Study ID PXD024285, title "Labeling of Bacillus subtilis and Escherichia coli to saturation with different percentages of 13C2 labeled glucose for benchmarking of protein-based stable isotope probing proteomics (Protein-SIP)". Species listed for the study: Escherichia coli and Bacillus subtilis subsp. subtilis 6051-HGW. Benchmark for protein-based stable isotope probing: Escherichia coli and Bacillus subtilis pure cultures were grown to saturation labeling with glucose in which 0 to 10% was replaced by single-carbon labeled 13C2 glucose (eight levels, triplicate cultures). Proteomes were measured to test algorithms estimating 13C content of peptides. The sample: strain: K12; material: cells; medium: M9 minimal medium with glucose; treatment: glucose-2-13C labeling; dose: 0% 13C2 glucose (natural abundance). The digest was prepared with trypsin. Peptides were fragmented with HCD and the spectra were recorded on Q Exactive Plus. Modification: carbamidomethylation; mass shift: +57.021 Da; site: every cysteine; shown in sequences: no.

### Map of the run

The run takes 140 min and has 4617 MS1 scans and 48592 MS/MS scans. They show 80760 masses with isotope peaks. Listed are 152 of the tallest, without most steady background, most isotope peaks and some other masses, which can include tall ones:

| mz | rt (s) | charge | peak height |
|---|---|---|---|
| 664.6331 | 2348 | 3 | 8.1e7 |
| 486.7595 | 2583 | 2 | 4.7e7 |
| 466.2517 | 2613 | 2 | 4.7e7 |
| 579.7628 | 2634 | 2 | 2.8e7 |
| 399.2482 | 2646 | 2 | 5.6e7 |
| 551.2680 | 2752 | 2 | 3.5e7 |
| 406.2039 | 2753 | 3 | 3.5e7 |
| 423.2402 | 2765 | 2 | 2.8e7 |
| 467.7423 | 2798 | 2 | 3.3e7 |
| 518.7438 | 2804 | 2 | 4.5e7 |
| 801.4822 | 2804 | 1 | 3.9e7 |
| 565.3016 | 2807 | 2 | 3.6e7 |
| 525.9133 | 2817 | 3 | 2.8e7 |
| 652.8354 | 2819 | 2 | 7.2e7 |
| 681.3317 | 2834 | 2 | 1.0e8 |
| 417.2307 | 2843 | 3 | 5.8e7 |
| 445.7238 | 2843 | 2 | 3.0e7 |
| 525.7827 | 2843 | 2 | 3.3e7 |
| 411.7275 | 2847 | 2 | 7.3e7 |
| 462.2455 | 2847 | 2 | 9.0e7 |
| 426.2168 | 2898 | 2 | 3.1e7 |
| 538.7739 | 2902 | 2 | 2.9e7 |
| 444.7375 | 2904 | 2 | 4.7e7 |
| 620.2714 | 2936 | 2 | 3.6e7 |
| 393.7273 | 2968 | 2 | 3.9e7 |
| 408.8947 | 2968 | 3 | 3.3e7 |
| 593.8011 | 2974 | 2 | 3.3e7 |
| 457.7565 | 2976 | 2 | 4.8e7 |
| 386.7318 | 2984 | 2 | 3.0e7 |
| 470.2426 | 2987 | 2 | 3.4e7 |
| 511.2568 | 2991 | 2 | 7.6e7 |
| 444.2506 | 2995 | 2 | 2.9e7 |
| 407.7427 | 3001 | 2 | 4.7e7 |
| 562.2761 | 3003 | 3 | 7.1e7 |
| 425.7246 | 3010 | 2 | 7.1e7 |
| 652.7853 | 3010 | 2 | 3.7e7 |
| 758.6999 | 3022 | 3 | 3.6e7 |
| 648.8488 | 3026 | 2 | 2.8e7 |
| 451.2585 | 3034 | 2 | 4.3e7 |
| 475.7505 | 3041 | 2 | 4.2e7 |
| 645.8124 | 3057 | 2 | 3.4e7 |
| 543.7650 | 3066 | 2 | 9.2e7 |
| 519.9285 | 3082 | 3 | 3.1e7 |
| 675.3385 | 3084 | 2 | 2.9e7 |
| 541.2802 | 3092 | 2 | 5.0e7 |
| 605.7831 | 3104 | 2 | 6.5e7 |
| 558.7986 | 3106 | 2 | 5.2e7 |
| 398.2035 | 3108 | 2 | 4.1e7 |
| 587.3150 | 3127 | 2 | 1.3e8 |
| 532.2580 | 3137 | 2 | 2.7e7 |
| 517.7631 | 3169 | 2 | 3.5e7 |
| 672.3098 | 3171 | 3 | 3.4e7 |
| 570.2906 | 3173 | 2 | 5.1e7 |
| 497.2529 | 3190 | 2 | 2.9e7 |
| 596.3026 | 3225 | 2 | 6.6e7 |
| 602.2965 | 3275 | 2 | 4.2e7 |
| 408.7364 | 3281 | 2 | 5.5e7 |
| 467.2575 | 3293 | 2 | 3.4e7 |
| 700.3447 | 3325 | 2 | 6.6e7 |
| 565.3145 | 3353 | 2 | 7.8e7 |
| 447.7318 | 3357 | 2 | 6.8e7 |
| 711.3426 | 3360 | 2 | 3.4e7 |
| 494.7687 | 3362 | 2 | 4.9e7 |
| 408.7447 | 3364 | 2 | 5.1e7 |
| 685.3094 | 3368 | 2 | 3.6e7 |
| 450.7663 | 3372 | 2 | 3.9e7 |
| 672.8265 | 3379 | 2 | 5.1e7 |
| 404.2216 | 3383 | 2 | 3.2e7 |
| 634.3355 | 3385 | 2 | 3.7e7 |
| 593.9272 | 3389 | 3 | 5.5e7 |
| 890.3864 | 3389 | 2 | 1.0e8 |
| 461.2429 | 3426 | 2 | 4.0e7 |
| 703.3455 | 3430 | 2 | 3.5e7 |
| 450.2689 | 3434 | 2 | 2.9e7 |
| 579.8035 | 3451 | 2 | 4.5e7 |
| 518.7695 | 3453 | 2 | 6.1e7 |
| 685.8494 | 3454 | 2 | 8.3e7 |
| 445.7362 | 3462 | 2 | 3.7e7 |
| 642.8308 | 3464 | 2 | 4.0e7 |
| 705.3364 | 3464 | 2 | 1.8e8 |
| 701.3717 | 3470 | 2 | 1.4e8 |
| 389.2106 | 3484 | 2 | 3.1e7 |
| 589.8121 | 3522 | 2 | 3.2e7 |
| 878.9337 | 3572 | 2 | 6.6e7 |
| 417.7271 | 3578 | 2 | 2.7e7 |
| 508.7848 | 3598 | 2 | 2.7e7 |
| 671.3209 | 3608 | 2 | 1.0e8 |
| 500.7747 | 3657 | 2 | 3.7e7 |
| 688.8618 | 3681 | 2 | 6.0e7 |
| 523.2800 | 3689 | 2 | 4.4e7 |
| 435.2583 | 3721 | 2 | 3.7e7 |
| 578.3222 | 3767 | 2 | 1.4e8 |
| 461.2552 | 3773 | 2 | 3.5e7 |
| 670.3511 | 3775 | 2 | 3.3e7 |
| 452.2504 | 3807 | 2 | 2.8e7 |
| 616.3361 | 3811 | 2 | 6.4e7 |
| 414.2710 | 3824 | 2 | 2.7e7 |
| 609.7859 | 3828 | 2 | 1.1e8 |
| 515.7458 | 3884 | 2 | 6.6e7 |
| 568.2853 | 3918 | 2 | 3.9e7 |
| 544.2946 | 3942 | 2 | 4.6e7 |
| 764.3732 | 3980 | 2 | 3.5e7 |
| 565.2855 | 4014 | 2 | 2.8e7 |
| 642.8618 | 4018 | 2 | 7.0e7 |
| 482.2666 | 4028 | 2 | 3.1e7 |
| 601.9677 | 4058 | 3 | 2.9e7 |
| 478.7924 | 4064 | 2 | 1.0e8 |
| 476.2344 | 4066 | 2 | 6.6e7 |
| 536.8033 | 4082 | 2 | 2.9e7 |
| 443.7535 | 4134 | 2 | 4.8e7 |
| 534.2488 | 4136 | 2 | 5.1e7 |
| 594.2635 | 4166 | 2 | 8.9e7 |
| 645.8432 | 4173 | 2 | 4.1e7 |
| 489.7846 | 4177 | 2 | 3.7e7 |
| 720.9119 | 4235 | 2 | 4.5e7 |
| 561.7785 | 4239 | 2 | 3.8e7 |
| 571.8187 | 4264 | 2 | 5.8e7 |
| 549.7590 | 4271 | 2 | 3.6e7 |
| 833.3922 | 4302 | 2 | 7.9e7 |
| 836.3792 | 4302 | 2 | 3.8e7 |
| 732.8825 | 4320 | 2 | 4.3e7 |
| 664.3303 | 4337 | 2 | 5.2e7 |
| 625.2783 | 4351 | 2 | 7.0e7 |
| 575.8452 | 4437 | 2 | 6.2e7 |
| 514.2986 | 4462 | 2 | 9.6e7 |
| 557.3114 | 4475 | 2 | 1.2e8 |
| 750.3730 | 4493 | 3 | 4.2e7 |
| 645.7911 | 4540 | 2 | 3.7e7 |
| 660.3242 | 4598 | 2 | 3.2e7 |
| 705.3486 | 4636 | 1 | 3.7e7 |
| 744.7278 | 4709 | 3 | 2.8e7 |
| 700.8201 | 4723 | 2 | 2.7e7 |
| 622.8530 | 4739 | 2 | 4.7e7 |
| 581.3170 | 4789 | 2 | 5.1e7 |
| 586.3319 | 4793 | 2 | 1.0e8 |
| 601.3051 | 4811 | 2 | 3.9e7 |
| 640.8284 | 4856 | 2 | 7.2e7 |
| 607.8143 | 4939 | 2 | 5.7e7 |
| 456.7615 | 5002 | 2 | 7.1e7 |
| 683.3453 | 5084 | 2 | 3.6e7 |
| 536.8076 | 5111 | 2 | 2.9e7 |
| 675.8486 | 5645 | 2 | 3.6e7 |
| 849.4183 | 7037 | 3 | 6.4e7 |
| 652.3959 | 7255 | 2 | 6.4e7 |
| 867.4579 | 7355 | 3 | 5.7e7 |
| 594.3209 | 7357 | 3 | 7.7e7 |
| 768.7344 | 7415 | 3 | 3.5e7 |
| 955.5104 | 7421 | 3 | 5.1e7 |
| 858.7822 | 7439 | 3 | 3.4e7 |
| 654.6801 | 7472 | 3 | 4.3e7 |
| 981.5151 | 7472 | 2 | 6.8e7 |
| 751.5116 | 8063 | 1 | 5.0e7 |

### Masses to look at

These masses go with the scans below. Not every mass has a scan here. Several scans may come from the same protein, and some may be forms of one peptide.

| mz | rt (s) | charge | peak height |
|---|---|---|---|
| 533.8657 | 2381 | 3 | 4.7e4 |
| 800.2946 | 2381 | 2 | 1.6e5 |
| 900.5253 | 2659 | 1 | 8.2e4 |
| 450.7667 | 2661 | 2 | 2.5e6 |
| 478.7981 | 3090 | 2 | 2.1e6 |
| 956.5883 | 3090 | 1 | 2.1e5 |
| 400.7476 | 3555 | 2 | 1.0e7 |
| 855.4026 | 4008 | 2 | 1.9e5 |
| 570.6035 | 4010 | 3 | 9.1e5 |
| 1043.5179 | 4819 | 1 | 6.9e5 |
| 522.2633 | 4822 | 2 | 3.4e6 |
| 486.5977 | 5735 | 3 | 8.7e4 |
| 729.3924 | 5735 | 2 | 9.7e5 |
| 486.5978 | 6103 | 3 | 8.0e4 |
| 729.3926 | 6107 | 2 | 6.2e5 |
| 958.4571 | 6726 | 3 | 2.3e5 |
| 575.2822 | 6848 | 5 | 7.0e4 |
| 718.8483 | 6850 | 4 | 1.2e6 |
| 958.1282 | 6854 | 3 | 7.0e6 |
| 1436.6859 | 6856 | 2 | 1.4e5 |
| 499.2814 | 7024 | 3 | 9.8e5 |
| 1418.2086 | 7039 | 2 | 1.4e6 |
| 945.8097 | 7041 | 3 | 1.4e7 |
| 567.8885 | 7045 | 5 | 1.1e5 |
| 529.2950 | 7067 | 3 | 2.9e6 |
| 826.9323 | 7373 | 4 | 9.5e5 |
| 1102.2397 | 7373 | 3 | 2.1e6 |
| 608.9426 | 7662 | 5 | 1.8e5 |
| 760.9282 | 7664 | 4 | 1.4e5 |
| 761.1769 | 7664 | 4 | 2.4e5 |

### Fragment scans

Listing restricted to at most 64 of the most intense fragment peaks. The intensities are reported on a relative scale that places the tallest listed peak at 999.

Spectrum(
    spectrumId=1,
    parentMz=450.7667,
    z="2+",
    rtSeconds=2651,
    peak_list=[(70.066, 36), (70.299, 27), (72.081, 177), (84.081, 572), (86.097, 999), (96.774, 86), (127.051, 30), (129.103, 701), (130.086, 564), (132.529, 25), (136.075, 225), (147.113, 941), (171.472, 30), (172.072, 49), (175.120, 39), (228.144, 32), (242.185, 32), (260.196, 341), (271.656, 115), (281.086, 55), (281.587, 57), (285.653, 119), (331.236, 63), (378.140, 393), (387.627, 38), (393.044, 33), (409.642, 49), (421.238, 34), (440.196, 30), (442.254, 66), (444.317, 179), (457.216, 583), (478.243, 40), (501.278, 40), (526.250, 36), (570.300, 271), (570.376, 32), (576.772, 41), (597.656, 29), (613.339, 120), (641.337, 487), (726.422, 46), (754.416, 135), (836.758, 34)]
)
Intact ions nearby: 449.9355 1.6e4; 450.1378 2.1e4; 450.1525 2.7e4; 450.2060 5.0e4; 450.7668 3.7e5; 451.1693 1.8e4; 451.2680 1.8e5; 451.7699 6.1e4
Explained peaks:
m/z 147.113: y1
m/z 260.196: y2
m/z 331.236: y3
m/z 444.317: y4
m/z 228.144: b2
m/z 457.216: b4
m/z 570.300: b5
m/z 285.653: b5++
m/z 641.337: b6
m/z 754.416: b7
m/z 129.103: y1-H2O
m/z 130.086: y1-NH3
m/z 242.185: y2-H2O
m/z 726.422: y7-H2O
m/z 613.339: a6
m/z 442.254: precursor-NH3++
m/z 84.081: imm(K-NH3)
m/z 86.097: imm(L/I)
Proposed sequence: RANDIALK
Probability: 0.99
Competing matches: -

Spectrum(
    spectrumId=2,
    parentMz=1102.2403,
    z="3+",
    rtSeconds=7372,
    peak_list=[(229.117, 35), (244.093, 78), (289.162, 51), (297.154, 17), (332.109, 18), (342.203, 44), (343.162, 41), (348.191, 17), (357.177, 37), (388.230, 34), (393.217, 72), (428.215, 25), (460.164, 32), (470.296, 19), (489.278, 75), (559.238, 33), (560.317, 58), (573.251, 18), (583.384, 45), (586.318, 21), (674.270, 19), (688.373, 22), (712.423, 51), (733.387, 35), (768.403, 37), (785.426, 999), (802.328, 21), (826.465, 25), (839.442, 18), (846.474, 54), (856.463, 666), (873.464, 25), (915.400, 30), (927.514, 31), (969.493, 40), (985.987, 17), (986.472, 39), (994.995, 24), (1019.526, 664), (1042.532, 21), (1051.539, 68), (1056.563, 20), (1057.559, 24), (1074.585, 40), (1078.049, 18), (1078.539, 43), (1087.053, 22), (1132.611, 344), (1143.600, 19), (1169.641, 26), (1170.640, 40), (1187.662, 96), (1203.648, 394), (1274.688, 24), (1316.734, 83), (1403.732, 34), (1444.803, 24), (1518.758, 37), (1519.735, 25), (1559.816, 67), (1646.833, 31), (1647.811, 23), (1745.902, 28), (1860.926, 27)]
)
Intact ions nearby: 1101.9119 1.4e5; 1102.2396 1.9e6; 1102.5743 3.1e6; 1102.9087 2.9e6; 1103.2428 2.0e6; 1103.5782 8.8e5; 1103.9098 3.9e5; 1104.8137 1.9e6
Explained peaks:
m/z 289.162: y2
m/z 388.230: y3
m/z 489.278: y4
m/z 560.317: y5
m/z 688.373: y6
m/z 785.426: y7
m/z 393.217: y7++
m/z 856.463: y8
m/z 1019.526: y9
m/z 1132.611: y10
m/z 1203.648: y11
m/z 1316.734: y12
m/z 1444.803: y13
m/z 1559.816: y14
m/z 229.117: b2
m/z 342.203: b3
m/z 470.296: b4
m/z 583.384: b5
m/z 712.423: b6
m/z 826.465: b7
m/z 927.514: b8
m/z 1074.585: b9
m/z 1187.662: b10
m/z 1274.688: b11
m/z 1403.732: b12
m/z 1518.758: b13
m/z 1646.833: b14
m/z 1745.902: b15
m/z 1860.926: b16
m/z 994.995: b17++
m/z 1051.539: b18++
m/z 1087.053: b19++
m/z 1143.600: b20++
m/z 768.403: y7-NH3
m/z 839.442: y8-NH3
m/z 1056.563: b9-H2O
m/z 1057.559: b9-NH3
m/z 1169.641: b10-H2O
m/z 1170.640: b10-NH3
m/z 985.987: b17-H2O++
m/z 986.472: b17-NH3++
m/z 1042.532: b18-H2O++
m/z 1078.049: b19-H2O++
m/z 1078.539: b19-NH3++
m/z 244.093: internal EN
m/z 297.154: internal APQ
m/z 332.109: internal SED
m/z 343.162: internal DQV
m/z 348.191: internal FLS
m/z 357.177: internal IEN
m/z 428.215: internal DQLA
m/z 460.164: internal SEDQ
Proposed sequence: DLIKIENTFLSEDQVDQLALYAPQATVNR
Probability: 0.99
Competing matches: -

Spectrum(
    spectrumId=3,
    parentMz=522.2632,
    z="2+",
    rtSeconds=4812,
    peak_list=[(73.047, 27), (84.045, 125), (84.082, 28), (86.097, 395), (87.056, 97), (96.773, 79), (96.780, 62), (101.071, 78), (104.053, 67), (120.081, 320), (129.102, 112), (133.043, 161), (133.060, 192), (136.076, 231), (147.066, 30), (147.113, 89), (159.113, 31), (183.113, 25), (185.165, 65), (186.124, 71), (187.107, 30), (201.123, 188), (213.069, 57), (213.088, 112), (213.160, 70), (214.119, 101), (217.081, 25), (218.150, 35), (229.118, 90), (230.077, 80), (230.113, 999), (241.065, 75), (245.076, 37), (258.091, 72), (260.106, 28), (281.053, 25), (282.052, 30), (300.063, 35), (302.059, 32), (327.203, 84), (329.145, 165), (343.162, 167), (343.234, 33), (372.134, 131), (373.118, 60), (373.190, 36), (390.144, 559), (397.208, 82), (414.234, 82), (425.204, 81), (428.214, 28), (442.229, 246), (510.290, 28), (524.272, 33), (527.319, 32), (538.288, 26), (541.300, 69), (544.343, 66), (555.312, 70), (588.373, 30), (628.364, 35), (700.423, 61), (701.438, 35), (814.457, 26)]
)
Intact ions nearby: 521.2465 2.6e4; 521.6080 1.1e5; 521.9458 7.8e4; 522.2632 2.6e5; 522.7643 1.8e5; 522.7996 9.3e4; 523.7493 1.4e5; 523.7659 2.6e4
Explained peaks:
m/z 133.060: y1
m/z 230.113: y2
m/z 390.144: y3
m/z 229.118: b2
m/z 343.162: b3
m/z 442.229: b4
m/z 555.312: b5
m/z 213.088: y2-NH3
m/z 372.134: y3-H2O
m/z 373.118: y3-NH3
m/z 425.204: b4-NH3
m/z 538.288: b5-NH3
m/z 201.123: a2
m/z 414.234: a4
m/z 527.319: a5
m/z 185.165: internal VL-CO
m/z 186.124: internal NV-CO
m/z 213.160: internal VL
m/z 214.119: internal NV
m/z 230.077: internal DN
m/z 258.091: internal CP
m/z 260.106: internal VC
m/z 327.203: internal NVL
m/z 329.145: internal DNV
m/z 373.190: internal LVC
m/z 86.097: imm(L/I)
m/z 87.056: imm(N)
m/z 133.043: imm(C(cam))
Proposed sequence: IDNVLVCPN
Probability: 0.99
Competing matches: -

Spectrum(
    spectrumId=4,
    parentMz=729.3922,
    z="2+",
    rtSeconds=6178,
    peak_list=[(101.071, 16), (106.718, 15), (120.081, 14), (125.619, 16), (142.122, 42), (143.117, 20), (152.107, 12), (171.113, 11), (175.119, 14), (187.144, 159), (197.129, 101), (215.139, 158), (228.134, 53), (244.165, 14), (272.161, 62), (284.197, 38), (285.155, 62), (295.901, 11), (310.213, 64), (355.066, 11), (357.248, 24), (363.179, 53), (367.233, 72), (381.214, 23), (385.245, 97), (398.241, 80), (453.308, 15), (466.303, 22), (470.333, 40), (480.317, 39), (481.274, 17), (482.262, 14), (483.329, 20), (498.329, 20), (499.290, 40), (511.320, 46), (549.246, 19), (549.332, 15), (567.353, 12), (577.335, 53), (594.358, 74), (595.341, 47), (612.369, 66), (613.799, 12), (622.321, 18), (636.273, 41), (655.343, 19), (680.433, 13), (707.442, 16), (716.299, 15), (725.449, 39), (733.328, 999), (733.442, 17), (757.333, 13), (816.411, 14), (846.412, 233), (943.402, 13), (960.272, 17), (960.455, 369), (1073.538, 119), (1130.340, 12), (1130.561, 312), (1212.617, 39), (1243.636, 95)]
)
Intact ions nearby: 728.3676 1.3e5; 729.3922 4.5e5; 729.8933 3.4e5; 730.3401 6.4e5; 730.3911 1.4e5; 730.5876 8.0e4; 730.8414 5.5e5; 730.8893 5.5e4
Explained peaks:
m/z 175.119: y1
m/z 363.179: y3
m/z 549.246: y5
m/z 636.273: y6
m/z 733.328: y7
m/z 846.412: y8
m/z 960.455: y9
m/z 1073.538: y10
m/z 1130.561: y11
m/z 1243.636: y12
m/z 622.321: y12++
m/z 215.139: b2
m/z 385.245: b4
m/z 498.329: b5
m/z 612.369: b6
m/z 725.449: b7
m/z 716.299: y7-NH3
m/z 197.129: b2-H2O
m/z 310.213: b3-H2O
m/z 367.233: b4-H2O
m/z 480.317: b5-H2O
m/z 594.358: b6-H2O
m/z 595.341: b6-NH3
m/z 707.442: b7-H2O
m/z 187.144: a2
m/z 357.248: a4
m/z 470.333: a5
m/z 143.117: internal IG-CO
m/z 171.113: internal IG
m/z 228.134: internal LN
m/z 272.161: internal TIG
m/z 284.197: internal IGL
m/z 285.155: internal GLN
m/z 398.241: internal IGLN
Proposed sequence: ITIGLNLPSGEMGR
Probability: 0.99
Competing matches: -

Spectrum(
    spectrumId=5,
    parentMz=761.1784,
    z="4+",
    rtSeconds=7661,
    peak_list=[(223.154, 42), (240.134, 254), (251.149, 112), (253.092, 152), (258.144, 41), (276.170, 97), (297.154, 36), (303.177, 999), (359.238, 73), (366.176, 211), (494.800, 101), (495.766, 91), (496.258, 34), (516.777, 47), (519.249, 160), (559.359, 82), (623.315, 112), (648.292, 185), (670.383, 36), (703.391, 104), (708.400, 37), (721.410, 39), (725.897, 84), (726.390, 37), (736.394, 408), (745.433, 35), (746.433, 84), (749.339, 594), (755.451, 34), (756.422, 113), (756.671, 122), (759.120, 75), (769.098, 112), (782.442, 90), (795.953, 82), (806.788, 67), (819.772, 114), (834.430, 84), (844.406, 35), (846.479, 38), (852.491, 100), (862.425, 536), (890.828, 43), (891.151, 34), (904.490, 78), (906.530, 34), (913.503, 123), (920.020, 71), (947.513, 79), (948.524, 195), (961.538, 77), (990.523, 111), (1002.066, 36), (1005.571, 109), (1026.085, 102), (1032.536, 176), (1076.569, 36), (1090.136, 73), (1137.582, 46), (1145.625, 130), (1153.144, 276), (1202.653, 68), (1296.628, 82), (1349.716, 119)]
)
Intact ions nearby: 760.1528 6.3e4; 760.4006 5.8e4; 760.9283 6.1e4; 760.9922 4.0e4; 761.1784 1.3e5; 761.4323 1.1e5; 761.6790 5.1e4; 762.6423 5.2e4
Explained peaks:
m/z 303.177: y2
m/z 519.249: y4
m/z 648.292: y5
m/z 749.339: y6
m/z 862.425: y7
m/z 990.523: y8
m/z 495.766: y8++
m/z 1137.582: y9
m/z 725.897: y12++
m/z 782.442: y13++
m/z 846.479: y14++
m/z 920.020: y15++
m/z 948.524: y16++
m/z 670.383: y17+++
m/z 1153.144: y20++
m/z 769.098: y20+++
m/z 806.788: y21+++
m/z 890.828: y23+++
m/z 961.538: y25+++
m/z 721.410: y25++++
m/z 258.144: b3
m/z 623.315: b6
m/z 736.394: b7
m/z 904.490: b9
m/z 1032.536: b10
m/z 516.777: b10++
m/z 1145.625: b11
m/z 1202.653: b12
m/z 1349.716: b13
m/z 795.953: b15++
m/z 852.491: b16++
m/z 1026.085: b19++
m/z 1090.136: b20++
m/z 913.503: b25+++
m/z 844.406: y7-H2O
m/z 240.134: b3-H2O
m/z 708.400: a7
m/z 756.422: precursor-H2O++++
m/z 756.671: precursor-NH3++++
m/z 223.154: internal HI-CO
m/z 251.149: internal HI
m/z 253.092: internal DH
m/z 276.170: internal FK
m/z 297.154: internal PAQ
m/z 366.176: internal IDH
Proposed sequence: GTVIDHIPAQIGFKLLSLFKLTETDQR at M+1
Probability: 0.99
Competing matches: -

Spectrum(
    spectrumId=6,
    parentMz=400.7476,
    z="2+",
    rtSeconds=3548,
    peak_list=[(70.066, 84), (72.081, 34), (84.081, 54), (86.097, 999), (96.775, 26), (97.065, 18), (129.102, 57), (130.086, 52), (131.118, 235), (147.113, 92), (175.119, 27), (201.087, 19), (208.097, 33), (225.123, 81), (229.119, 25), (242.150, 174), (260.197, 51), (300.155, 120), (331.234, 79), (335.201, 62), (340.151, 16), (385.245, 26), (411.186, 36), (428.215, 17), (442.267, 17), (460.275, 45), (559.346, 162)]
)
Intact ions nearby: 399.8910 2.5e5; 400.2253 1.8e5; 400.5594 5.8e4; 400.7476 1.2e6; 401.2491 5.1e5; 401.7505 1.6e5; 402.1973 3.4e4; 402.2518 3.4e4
Explained peaks:
m/z 147.113: y1
m/z 260.197: y2
m/z 331.234: y3
m/z 460.275: y4
m/z 559.346: y5
m/z 242.150: b2
m/z 129.102: y1-H2O
m/z 130.086: y1-NH3
m/z 442.267: y4-H2O
m/z 335.201: y6-H2O++
m/z 225.123: b2-NH3
m/z 201.087: internal EA
m/z 229.119: internal VE
m/z 300.155: internal VEA
m/z 428.215: internal QVEA
m/z 72.081: imm(V)
m/z 84.081: imm(K-NH3)
m/z 86.097: imm(L/I)
Proposed sequence: LQVEAIK
Probability: 0.80
Competing matches: QLVEALK, 0.20
More than one peptide fits the precursor and some of the fragments.

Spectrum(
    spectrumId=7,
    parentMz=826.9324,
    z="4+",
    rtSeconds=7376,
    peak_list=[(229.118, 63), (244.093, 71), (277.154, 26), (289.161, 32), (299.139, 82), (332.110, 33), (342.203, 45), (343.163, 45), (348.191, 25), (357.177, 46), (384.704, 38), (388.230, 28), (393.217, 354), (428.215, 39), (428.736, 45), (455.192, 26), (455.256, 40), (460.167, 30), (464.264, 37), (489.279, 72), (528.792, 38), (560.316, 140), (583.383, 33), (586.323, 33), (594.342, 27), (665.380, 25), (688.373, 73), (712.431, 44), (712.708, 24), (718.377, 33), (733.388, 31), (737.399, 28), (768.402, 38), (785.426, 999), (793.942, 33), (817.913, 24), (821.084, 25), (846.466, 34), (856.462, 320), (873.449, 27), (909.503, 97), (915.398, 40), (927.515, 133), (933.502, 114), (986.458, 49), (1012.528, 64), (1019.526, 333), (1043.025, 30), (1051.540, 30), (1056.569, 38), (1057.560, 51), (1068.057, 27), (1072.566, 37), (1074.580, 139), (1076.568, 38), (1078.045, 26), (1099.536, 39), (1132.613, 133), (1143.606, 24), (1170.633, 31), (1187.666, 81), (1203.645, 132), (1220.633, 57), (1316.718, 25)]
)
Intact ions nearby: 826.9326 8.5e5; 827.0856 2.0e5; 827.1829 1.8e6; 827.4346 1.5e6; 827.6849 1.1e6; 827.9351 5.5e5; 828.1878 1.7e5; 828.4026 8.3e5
Same neutral mass as scan 2, at another charge and at about the same time. Shared peaks include that scan's y6, y7, y7++, y8, y9, y10, y11 and y12.
Explained peaks:
m/z 289.161: y2
m/z 388.230: y3
m/z 489.279: y4
m/z 560.316: y5
m/z 688.373: y6
m/z 785.426: y7
m/z 393.217: y7++
m/z 856.462: y8
m/z 428.736: y8++
m/z 1019.526: y9
m/z 1132.613: y10
m/z 1203.645: y11
m/z 1316.718: y12
m/z 229.118: b2
m/z 342.203: b3
m/z 583.383: b5
m/z 712.431: b6
m/z 927.515: b8
m/z 464.264: b8++
m/z 1074.580: b9
m/z 1187.666: b10
m/z 594.342: b10++
m/z 873.449: b15++
m/z 1051.540: b18++
m/z 1143.606: b20++
m/z 768.402: y7-NH3
m/z 384.704: y7-NH3++
m/z 909.503: b8-H2O
m/z 455.256: b8-H2O++
m/z 1056.569: b9-H2O
m/z 1057.560: b9-NH3
m/z 528.792: b9-H2O++
m/z 1170.633: b10-NH3
m/z 1043.025: b18-NH3++
m/z 1078.045: b19-H2O++
m/z 244.093: internal EN
m/z 277.154: internal LY
m/z 332.110: internal SED
m/z 343.163: internal DQV
m/z 348.191: internal FLS
m/z 357.177: internal IEN
m/z 428.215: internal DQLA
m/z 460.167: internal SEDQ
Proposed sequence: DLIKIENTFLSEDQVDQLALYAPQATVNR
Probability: 0.99
Competing matches: -

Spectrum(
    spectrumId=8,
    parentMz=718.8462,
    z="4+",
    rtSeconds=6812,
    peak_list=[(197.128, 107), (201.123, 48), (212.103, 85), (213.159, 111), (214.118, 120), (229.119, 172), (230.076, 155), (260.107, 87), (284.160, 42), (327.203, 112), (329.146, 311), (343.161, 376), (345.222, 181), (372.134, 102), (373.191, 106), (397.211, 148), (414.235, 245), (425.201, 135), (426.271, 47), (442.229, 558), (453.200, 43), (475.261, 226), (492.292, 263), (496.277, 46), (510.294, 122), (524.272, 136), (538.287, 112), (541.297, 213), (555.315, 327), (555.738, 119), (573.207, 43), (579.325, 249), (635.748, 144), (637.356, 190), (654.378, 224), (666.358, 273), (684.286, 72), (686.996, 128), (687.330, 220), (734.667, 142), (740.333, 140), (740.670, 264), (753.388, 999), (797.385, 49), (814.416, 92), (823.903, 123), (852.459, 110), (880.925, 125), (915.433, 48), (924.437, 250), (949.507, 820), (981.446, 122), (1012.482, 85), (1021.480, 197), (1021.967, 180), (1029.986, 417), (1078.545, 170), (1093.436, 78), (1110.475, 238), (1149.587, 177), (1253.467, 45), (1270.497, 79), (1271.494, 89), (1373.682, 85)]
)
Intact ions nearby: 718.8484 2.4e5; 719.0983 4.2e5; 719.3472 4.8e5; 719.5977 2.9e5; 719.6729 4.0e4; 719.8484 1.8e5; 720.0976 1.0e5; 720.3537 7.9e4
Relative to scan 3, this peptide measures about 1828.84 Da heavier. Shared peaks include scan 3's b2, b3, b4 and b5.
Explained peaks:
m/z 345.222: y3
m/z 492.292: y4
m/z 579.325: y5
m/z 666.358: y6
m/z 753.388: y7
m/z 852.459: y8
m/z 949.507: y9
m/z 475.261: y9++
m/z 1078.545: y10
m/z 1149.587: y11
m/z 1373.682: y13
m/z 823.903: y15++
m/z 880.925: y16++
m/z 924.437: y17++
m/z 981.446: y18++
m/z 1029.986: y19++
m/z 686.996: y19+++
m/z 740.333: y20+++
m/z 229.119: b2
m/z 343.161: b3
m/z 442.229: b4
m/z 555.315: b5
m/z 654.378: b6
m/z 814.416: b7
m/z 915.433: y17-H2O++
m/z 1021.480: y19-NH3++
m/z 425.201: b4-NH3
m/z 538.287: b5-NH3
m/z 637.356: b6-NH3
m/z 797.385: b7-NH3
m/z 201.123: a2
m/z 414.235: a4
m/z 197.128: internal PV
m/z 212.103: internal PN
m/z 213.159: internal VL
m/z 214.118: internal NV
m/z 230.076: internal DN
m/z 260.107: internal VC
m/z 284.160: internal PVS
m/z 327.203: internal NVL
m/z 329.146: internal DNV
m/z 372.134: internal CPN
m/z 373.191: internal LVC
m/z 397.211: internal AEPV
m/z 426.271: internal NVLV
m/z 573.207: internal PNSNC
m/z 687.330: y19+++ isotope
m/z 740.670: y20+++ isotope
Proposed sequence: IDNVLVCPNSNCISHAEPVSSSFAVR
Probability: 0.99
Competing matches: -

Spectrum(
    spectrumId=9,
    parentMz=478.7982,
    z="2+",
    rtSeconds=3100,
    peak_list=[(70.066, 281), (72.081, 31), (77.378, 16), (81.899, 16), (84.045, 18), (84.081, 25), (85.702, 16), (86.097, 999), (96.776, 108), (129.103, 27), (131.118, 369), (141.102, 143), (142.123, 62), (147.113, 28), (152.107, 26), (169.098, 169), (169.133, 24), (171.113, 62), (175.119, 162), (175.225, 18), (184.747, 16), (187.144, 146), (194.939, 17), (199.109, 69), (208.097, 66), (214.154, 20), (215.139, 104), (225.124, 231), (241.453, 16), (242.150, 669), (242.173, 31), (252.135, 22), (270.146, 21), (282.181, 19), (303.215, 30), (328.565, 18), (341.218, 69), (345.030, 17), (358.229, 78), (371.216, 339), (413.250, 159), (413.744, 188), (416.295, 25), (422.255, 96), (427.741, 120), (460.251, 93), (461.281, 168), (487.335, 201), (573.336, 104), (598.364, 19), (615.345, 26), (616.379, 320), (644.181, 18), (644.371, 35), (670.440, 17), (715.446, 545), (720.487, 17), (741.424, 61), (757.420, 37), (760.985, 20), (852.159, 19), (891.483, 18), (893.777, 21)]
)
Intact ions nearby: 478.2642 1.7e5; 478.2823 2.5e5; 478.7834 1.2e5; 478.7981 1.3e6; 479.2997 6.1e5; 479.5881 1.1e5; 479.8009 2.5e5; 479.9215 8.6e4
Explained peaks:
m/z 175.119: y1
m/z 303.215: y2
m/z 416.295: y3
m/z 487.335: y4
m/z 616.379: y5
m/z 715.446: y6
m/z 358.229: y6++
m/z 422.255: y7++
m/z 242.150: b2
m/z 341.218: b3
m/z 598.364: y5-H2O
m/z 413.250: y7-H2O++
m/z 413.744: y7-NH3++
m/z 225.124: b2-NH3
m/z 214.154: a2
m/z 72.081: imm(V)
m/z 84.045: imm(E-H2O)
m/z 84.081: imm(K-NH3)
m/z 86.097: imm(L/I)
Proposed sequence: LQVEAIKR
Probability: 0.99
Competing matches: -

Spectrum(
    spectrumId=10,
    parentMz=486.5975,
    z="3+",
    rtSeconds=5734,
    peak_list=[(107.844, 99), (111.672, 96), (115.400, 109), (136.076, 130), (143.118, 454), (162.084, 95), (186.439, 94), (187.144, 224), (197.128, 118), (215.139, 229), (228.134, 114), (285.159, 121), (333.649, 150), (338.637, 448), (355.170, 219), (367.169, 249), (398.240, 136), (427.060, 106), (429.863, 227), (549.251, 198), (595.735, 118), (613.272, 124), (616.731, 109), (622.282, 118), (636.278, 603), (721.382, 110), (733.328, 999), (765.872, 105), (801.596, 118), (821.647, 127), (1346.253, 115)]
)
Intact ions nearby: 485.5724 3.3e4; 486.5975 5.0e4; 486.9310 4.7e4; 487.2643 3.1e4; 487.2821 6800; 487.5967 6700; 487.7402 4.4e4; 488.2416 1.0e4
The same neutral mass as scan 4, in a different charge state, but 7 min earlier. Recurring here: that scan's b2, y5, y6 and y7.
Explained peaks:
m/z 549.251: y5
m/z 636.278: y6
m/z 733.328: y7
m/z 367.169: y7++
m/z 215.139: b2
m/z 197.128: b2-H2O
m/z 187.144: a2
m/z 228.134: internal LN
m/z 398.240: internal IGLN
Proposed sequence: ITIGLNLPSGEMGR
Probability: 0.90
Competing matches: -

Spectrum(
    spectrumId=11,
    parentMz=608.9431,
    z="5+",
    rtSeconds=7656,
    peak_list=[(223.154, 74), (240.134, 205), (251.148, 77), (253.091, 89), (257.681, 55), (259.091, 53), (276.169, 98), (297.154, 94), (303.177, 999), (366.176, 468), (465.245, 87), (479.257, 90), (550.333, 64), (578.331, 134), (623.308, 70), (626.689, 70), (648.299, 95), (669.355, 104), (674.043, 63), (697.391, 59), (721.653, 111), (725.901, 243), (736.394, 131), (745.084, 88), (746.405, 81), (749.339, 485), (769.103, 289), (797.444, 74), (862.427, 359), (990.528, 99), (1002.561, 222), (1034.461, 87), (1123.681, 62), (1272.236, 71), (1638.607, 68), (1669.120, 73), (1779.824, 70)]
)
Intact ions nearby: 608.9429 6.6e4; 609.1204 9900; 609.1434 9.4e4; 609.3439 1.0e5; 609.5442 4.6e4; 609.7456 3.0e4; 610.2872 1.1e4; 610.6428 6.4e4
Explained peaks:
m/z 303.177: y2
m/z 648.299: y5
m/z 749.339: y6
m/z 862.427: y7
m/z 990.528: y8
m/z 669.355: y11++
m/z 725.901: y12++
m/z 769.103: y20+++
m/z 623.308: b6
m/z 736.394: b7
m/z 366.176: y6-H2O++
m/z 240.134: b3-H2O
m/z 223.154: internal HI-CO
m/z 251.148: internal HI
m/z 253.091: internal DH
m/z 276.169: internal FK
m/z 297.154: internal PAQ
m/z 465.245: internal VIDH
Proposed sequence: GTVIDHIPAQIGFKLLSLFKLTETDQR
Probability: 0.90
Competing matches: -

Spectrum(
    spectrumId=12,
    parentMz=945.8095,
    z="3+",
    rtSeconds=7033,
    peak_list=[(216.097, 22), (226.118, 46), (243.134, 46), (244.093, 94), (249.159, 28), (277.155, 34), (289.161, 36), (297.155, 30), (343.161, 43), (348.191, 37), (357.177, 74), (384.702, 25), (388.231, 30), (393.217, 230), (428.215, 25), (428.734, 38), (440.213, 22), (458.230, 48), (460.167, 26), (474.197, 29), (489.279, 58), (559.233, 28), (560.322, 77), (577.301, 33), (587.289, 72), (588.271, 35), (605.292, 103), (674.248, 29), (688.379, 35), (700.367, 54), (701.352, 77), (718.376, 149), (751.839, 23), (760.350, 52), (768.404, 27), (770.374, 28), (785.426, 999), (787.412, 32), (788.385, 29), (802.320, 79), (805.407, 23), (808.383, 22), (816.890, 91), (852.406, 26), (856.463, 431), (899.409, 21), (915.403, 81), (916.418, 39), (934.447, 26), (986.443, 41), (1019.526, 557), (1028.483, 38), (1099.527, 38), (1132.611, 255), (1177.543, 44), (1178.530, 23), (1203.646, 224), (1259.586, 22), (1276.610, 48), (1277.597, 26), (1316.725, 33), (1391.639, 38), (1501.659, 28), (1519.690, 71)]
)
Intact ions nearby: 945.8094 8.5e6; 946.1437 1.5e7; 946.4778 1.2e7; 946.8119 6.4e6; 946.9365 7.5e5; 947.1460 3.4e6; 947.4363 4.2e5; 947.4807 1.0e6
Compared with scan 2, this peptide measures about 469.29 Da lighter. Shared peaks include scan 2's y6, y7, y7++, y8, y9, y10, y11 and y12. Moved by the same mass: that scan's b6 to 243.134 (b2 here), b7 to 357.177 (b3 here), b8 to 458.230 (b4 here), b9 to 605.292 (b5 here), b10 to 718.376 (b6 here).
Explained peaks:
m/z 289.161: y2
m/z 388.231: y3
m/z 489.279: y4
m/z 560.322: y5
m/z 688.379: y6
m/z 785.426: y7
m/z 393.217: y7++
m/z 856.463: y8
m/z 428.734: y8++
m/z 1019.526: y9
m/z 1132.611: y10
m/z 1203.646: y11
m/z 1316.725: y12
m/z 243.134: b2
m/z 357.177: b3
m/z 458.230: b4
m/z 605.292: b5
m/z 718.376: b6
m/z 805.407: b7
m/z 934.447: b8
m/z 1177.543: b10
m/z 1276.610: b11
m/z 1391.639: b12
m/z 1519.690: b13
m/z 768.404: y7-NH3
m/z 384.702: y7-NH3++
m/z 440.213: b4-H2O
m/z 587.289: b5-H2O
m/z 588.271: b5-NH3
m/z 700.367: b6-H2O
m/z 701.352: b6-NH3
m/z 788.385: b7-NH3
m/z 1259.586: b11-NH3
m/z 577.301: a5
m/z 216.097: internal NT
m/z 226.118: internal PQ
m/z 244.093: internal EN
m/z 249.159: internal LY-CO
m/z 277.155: internal LY
m/z 297.155: internal APQ
m/z 343.161: internal DQV
m/z 348.191: internal FLS
m/z 428.215: internal DQLA
m/z 460.167: internal SEDQ
Proposed sequence: IENTFLSEDQVDQLALYAPQATVNR
Probability: 0.99
Competing matches: -

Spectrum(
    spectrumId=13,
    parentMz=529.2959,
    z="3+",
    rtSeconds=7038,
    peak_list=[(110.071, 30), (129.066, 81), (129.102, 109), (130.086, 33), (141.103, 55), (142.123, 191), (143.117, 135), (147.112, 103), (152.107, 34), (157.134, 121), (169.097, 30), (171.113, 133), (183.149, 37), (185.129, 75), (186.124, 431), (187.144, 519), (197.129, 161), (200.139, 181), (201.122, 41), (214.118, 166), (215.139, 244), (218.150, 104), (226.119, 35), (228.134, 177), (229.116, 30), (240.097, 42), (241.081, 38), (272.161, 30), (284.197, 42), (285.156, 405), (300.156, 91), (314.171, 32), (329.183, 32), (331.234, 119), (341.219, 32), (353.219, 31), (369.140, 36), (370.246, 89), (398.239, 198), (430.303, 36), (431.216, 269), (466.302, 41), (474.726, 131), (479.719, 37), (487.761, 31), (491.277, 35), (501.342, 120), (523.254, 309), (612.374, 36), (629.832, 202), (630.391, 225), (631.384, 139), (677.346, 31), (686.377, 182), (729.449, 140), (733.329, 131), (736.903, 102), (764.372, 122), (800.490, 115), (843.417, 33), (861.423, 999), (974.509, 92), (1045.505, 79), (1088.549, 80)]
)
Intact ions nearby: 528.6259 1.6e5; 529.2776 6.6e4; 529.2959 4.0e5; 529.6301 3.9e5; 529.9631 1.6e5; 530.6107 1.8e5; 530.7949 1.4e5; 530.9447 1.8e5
Against scan 10, this peptide measures about 128.10 Da heavier. The peaks in common include that scan's b2. Moved by the same mass, divided by the ion's charge: that scan's y5 to 677.346 (y6 here), y6 to 764.372 (y7 here), y7 to 861.423 (y8 here), y7++ to 431.216 (y8++ here).
Explained peaks:
m/z 147.112: y1
m/z 491.277: y4
m/z 677.346: y6
m/z 764.372: y7
m/z 861.423: y8
m/z 431.216: y8++
m/z 974.509: y9
m/z 487.761: y9++
m/z 1088.549: y10
m/z 629.832: y12++
m/z 686.377: y13++
m/z 736.903: y14++
m/z 215.139: b2
m/z 612.374: b6
m/z 129.102: y1-H2O
m/z 130.086: y1-NH3
m/z 843.417: y8-H2O
m/z 197.129: b2-H2O
m/z 187.144: a2
m/z 272.161: internal TIG
m/z 284.197: internal IGL
m/z 341.219: internal LNL
Proposed sequence: ITIGLNLPSGEMGRK
Probability: 0.99
Competing matches: -
Probably mixed in: NVALEEQAVEAVLAK [z=3] - b2 214.118, y2 218.150, b3 285.156, y3 331.234, b4 398.239, y4 430.303, y5 501.342, y7 729.449, y8 800.490

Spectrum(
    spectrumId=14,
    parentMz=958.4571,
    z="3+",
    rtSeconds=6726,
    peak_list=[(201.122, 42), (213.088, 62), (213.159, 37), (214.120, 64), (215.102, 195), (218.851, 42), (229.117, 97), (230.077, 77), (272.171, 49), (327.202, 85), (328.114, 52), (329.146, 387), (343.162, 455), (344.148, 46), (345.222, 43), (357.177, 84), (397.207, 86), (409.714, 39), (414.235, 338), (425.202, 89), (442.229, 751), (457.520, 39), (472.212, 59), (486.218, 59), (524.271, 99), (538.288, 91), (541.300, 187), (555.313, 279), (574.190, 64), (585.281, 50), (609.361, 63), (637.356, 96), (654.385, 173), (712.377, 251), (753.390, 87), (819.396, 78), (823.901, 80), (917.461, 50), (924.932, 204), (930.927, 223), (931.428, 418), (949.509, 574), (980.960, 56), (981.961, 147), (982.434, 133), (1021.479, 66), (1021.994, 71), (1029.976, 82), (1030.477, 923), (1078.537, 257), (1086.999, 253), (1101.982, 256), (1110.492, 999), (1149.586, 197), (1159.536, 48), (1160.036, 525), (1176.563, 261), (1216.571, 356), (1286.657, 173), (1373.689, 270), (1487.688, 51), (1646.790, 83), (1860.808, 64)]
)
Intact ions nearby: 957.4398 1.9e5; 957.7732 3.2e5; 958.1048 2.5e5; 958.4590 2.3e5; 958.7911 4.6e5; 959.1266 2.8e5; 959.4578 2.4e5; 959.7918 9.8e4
Compared with scan 8, the neutral mass is about 0.99 Da heavier. Recurring here: that scan's b6, y3, y7, y9, y10, y11, y13 and y15++. Moved by the same mass, divided by the ion's charge: that scan's y17++ to 924.932, y18++ to 981.961, y19++ to 1030.477.
Explained peaks:
m/z 345.222: y3
m/z 753.390: y7
m/z 949.509: y9
m/z 1078.537: y10
m/z 1149.586: y11
m/z 1286.657: y12
m/z 1373.689: y13
m/z 1646.790: y15
m/z 823.901: y15++
m/z 924.932: y17++
m/z 981.961: y18++
m/z 1030.477: y19++
m/z 1110.492: y20++
m/z 1160.036: y21++
m/z 1216.571: y22++
m/z 229.117: b2
m/z 343.162: b3
m/z 442.229: b4
m/z 555.313: b5
m/z 654.385: b6
m/z 1021.479: y19-H2O++
m/z 1101.982: y20-NH3++
m/z 425.202: b4-NH3
m/z 538.288: b5-NH3
m/z 637.356: b6-NH3
m/z 201.122: a2
m/z 414.235: a4
m/z 213.159: internal VL
m/z 214.120: internal NV
m/z 230.077: internal DN
m/z 327.202: internal NVL
m/z 329.146: internal DNV
m/z 397.207: internal AEPV
m/z 574.190: internal PNSN[+0.9840]C
Proposed sequence: IDNVLVCPNSN[+0.9840]CISHAEPVSSSFAVR
Probability: 0.90
Competing matches: -

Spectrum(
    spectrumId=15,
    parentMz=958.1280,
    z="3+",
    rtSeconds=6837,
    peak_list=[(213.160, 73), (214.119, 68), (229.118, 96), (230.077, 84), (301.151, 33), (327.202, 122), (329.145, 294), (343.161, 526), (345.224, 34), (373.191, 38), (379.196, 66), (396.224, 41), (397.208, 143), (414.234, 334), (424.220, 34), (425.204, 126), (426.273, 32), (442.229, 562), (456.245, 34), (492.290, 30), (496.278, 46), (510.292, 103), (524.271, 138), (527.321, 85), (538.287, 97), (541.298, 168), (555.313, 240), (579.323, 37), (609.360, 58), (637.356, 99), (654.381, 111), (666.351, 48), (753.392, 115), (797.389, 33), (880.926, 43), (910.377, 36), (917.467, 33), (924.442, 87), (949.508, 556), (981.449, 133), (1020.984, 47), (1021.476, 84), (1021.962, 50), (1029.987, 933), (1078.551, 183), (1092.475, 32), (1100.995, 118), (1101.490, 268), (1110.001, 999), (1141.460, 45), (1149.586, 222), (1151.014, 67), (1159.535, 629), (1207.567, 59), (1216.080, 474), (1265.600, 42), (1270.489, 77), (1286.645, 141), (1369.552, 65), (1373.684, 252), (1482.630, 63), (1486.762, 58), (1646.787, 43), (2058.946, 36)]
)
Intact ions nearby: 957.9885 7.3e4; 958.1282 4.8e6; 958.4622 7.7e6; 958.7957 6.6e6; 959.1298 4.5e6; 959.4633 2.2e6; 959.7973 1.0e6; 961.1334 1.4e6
Same neutral mass as scan 8, in a different charge state and at about the same time. Shared peaks include that scan's y9, y10, y11, y13, y16++, y17++, y18++ and y19++.
Explained peaks:
m/z 345.224: y3
m/z 492.290: y4
m/z 579.323: y5
m/z 666.351: y6
m/z 753.392: y7
m/z 949.508: y9
m/z 1078.551: y10
m/z 1149.586: y11
m/z 1286.645: y12
m/z 1373.684: y13
m/z 1486.762: y14
m/z 1646.787: y15
m/z 880.926: y16++
m/z 924.442: y17++
m/z 981.449: y18++
m/z 2058.946: y19
m/z 1029.987: y19++
m/z 1110.001: y20++
m/z 1159.535: y21++
m/z 1216.080: y22++
m/z 1265.600: y23++
m/z 229.118: b2
m/z 343.161: b3
m/z 442.229: b4
m/z 555.313: b5
m/z 654.381: b6
m/z 1020.984: y19-H2O++
m/z 1021.476: y19-NH3++
m/z 1100.995: y20-H2O++
m/z 1101.490: y20-NH3++
m/z 1151.014: y21-NH3++
m/z 1207.567: y22-NH3++
m/z 424.220: b4-H2O
m/z 425.204: b4-NH3
m/z 538.287: b5-NH3
m/z 637.356: b6-NH3
m/z 797.389: b7-NH3
m/z 414.234: a4
m/z 527.321: a5
m/z 213.160: internal VL
m/z 214.119: internal NV
m/z 230.077: internal DN
m/z 327.202: internal NVL
m/z 329.145: internal DNV
m/z 373.191: internal LVC
m/z 397.208: internal AEPV
m/z 426.273: internal NVLV
Proposed sequence: IDNVLVCPNSNCISHAEPVSSSFAVR
Probability: 0.99
Competing matches: -

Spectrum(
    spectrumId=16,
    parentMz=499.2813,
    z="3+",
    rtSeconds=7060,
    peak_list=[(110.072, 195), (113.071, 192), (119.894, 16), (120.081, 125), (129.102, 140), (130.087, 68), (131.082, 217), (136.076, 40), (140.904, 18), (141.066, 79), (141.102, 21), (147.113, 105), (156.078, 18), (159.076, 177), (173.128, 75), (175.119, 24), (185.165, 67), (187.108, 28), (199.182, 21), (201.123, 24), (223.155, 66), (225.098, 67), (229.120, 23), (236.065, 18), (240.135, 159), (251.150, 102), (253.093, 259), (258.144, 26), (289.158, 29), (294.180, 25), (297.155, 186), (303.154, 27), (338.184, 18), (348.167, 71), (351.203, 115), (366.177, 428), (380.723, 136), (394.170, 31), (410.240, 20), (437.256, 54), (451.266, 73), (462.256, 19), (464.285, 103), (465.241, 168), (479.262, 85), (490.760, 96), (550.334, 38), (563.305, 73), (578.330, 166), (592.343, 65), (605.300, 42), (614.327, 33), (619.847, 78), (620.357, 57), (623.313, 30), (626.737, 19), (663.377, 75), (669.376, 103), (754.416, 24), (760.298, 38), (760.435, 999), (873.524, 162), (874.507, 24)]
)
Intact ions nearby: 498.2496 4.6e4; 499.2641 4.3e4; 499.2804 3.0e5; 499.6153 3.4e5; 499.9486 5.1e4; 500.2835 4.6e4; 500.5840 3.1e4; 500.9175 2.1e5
Explained peaks:
m/z 147.113: y1
m/z 294.180: y2
m/z 351.203: y3
m/z 464.285: y4
m/z 592.343: y5
m/z 663.377: y6
m/z 760.435: y7
m/z 380.723: y7++
m/z 873.524: y8
m/z 437.256: y8++
m/z 563.305: y10++
m/z 619.847: y11++
m/z 669.376: y12++
m/z 159.076: b2
m/z 258.144: b3
m/z 623.313: b6
m/z 129.102: y1-H2O
m/z 130.087: y1-NH3
m/z 141.066: b2-H2O
m/z 240.135: b3-H2O
m/z 605.300: b6-H2O
m/z 303.154: b6-H2O++
m/z 131.082: a2
m/z 173.128: internal TV-CO
m/z 201.123: internal TV
m/z 223.155: internal HI-CO
m/z 225.098: internal DH-CO
m/z 229.120: internal ID
m/z 251.150: internal HI
m/z 253.093: internal DH
m/z 297.155: internal PAQ
m/z 366.177: internal IDH
m/z 410.240: internal IPAQ
m/z 465.241: internal VIDH
m/z 479.262: internal IDHI
m/z 614.327: internal PAQIGF
m/z 110.072: imm(H)
m/z 120.081: imm(F)
Proposed sequence: GTVIDHIPAQIGFK
Probability: 0.99
Competing matches: -

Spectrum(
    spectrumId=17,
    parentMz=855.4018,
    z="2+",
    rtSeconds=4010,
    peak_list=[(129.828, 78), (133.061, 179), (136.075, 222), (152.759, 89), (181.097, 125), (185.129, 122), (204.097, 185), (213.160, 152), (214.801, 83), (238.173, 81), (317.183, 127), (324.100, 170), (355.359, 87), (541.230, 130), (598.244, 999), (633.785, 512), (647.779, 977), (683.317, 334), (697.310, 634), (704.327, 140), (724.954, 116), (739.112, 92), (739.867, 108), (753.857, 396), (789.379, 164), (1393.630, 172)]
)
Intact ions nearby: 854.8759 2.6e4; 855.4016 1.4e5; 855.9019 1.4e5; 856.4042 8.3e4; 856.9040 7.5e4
Explained peaks:
m/z 133.061: y1
m/z 204.097: y2
m/z 317.183: y3
m/z 324.100: b2
m/z 541.230: b8++
m/z 598.244: b9++
m/z 647.779: b10++
m/z 1393.630: b11
m/z 697.310: b11++
m/z 753.857: b12++
m/z 789.379: b13++
m/z 185.129: internal LA
m/z 213.160: internal VL
m/z 136.075: imm(Y)
Proposed sequence: YCEKEFSHNVVLAN
Probability: 0.99
Competing matches: -

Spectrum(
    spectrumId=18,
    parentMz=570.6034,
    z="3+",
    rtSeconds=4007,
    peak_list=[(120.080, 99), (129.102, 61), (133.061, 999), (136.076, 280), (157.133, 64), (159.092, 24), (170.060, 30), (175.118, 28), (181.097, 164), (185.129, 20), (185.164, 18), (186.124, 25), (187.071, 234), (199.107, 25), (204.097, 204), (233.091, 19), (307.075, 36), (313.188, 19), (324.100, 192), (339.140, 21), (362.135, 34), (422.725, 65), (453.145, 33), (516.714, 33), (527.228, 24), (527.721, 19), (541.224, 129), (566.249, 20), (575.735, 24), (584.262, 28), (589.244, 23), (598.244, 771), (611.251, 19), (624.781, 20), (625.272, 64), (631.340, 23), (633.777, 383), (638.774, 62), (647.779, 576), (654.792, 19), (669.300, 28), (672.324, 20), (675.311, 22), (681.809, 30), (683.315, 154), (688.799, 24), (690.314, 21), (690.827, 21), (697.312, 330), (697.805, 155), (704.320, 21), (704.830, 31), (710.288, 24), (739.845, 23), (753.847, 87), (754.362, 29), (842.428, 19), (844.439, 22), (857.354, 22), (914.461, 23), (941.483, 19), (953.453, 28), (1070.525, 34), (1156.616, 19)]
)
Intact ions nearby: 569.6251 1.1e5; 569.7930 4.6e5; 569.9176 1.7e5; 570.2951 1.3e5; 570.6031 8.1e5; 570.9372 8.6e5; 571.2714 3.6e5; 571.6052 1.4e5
Same neutral mass as scan 17, at another charge and at about the same time. Recurring here: scan 17's b2, b8++, b9++, b10++, b11++, b12++, y1 and y2.
Explained peaks:
m/z 133.061: y1
m/z 204.097: y2
m/z 324.100: b2
m/z 453.145: b3
m/z 710.288: b5
m/z 857.354: b6
m/z 541.224: b8++
m/z 598.244: b9++
m/z 647.779: b10++
m/z 697.312: b11++
m/z 753.847: b12++
m/z 187.071: y2-NH3
m/z 589.244: b9-H2O++
m/z 638.774: b10-H2O++
m/z 688.799: b11-NH3++
m/z 157.133: internal LA-CO
m/z 185.129: internal LA
m/z 313.188: internal NVV
m/z 339.140: internal SHN
m/z 120.080: imm(F)
m/z 136.076: imm(Y)
Proposed sequence: YCEKEFSHNVVLAN
Probability: 0.99
Competing matches: -

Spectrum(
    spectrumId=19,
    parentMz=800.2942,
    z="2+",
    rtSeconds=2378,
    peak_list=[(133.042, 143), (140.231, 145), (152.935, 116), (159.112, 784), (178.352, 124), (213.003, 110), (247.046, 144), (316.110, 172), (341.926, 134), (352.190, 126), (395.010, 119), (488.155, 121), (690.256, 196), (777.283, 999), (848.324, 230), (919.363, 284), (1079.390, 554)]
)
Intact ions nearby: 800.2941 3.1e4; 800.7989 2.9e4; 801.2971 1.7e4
Explained peaks:
m/z 316.110: y2
m/z 488.155: y4
m/z 690.256: y6
m/z 777.283: y7
m/z 848.324: y8
m/z 919.363: y9
m/z 1079.390: y10
m/z 159.112: a2
m/z 133.042: imm(C(cam))
Proposed sequence: SVSSCCAASTTGDCH
Probability: 0.99
Competing matches: -

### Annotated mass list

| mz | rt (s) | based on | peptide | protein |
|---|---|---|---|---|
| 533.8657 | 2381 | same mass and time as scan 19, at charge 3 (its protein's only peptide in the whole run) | SVSSCCAASTTGDCH | feoB (rests on one peptide) |
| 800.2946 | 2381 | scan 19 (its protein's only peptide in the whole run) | SVSSCCAASTTGDCH | feoB (rests on one peptide) |
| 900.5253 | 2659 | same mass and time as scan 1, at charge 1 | RANDIALK | pyrI |
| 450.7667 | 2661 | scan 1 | RANDIALK | pyrI |
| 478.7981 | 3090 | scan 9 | LQVEAIKR | pyrI |
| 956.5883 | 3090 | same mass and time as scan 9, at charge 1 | LQVEAIKR | pyrI |
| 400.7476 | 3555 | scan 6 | LQVEAIK (uncertain) | pyrI, if the peptide is right |
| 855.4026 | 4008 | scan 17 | YCEKEFSHNVVLAN | pyrI |
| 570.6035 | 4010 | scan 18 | YCEKEFSHNVVLAN | pyrI |
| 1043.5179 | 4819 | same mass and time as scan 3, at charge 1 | IDNVLVCPN | pyrI |
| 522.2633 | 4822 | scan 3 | IDNVLVCPN | pyrI |
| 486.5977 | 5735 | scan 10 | ITIGLNLPSGEMGR | pyrI |
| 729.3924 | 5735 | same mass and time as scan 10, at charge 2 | ITIGLNLPSGEMGR | pyrI |
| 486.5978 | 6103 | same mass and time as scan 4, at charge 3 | ITIGLNLPSGEMGR | pyrI |
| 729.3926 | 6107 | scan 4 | ITIGLNLPSGEMGR | pyrI |
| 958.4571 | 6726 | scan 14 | IDNVLVCPNSN[+0.9840]CISHAEPVSSSFAVR | pyrI |
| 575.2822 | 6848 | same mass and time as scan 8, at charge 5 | IDNVLVCPNSNCISHAEPVSSSFAVR | pyrI |
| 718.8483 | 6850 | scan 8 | IDNVLVCPNSNCISHAEPVSSSFAVR | pyrI |
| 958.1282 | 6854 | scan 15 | IDNVLVCPNSNCISHAEPVSSSFAVR | pyrI |
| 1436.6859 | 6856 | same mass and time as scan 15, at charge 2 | IDNVLVCPNSNCISHAEPVSSSFAVR | pyrI |
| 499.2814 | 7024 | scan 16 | GTVIDHIPAQIGFK | pyrI |
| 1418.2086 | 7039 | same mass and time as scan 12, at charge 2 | IENTFLSEDQVDQLALYAPQATVNR | pyrI |
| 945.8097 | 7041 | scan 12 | IENTFLSEDQVDQLALYAPQATVNR | pyrI |
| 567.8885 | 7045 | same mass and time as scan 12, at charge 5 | IENTFLSEDQVDQLALYAPQATVNR | pyrI |
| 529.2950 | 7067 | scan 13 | ITIGLNLPSGEMGRK | pyrI |
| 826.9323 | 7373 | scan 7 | DLIKIENTFLSEDQVDQLALYAPQATVNR | pyrI |
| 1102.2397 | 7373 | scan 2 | DLIKIENTFLSEDQVDQLALYAPQATVNR | pyrI |
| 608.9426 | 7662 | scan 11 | GTVIDHIPAQIGFKLLSLFKLTETDQR | pyrI |
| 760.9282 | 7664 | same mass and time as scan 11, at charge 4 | GTVIDHIPAQIGFKLLSLFKLTETDQR | pyrI |
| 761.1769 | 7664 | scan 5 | GTVIDHIPAQIGFKLLSLFKLTETDQR at M+1 | pyrI |

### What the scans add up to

- Scans 1, 2, 3, 4, 5, 7, 8, 9, 10, 11, 12, 13, 14, 15, 16, 17 and 18: 11 peptides of Aspartate carbamoyltransferase regulatory chain (pyrI, P0A7F5). These scans cover residues 7-85, 103-128, 130-137 and 140-153 of its 153 residues. Scan 6 may belong here too.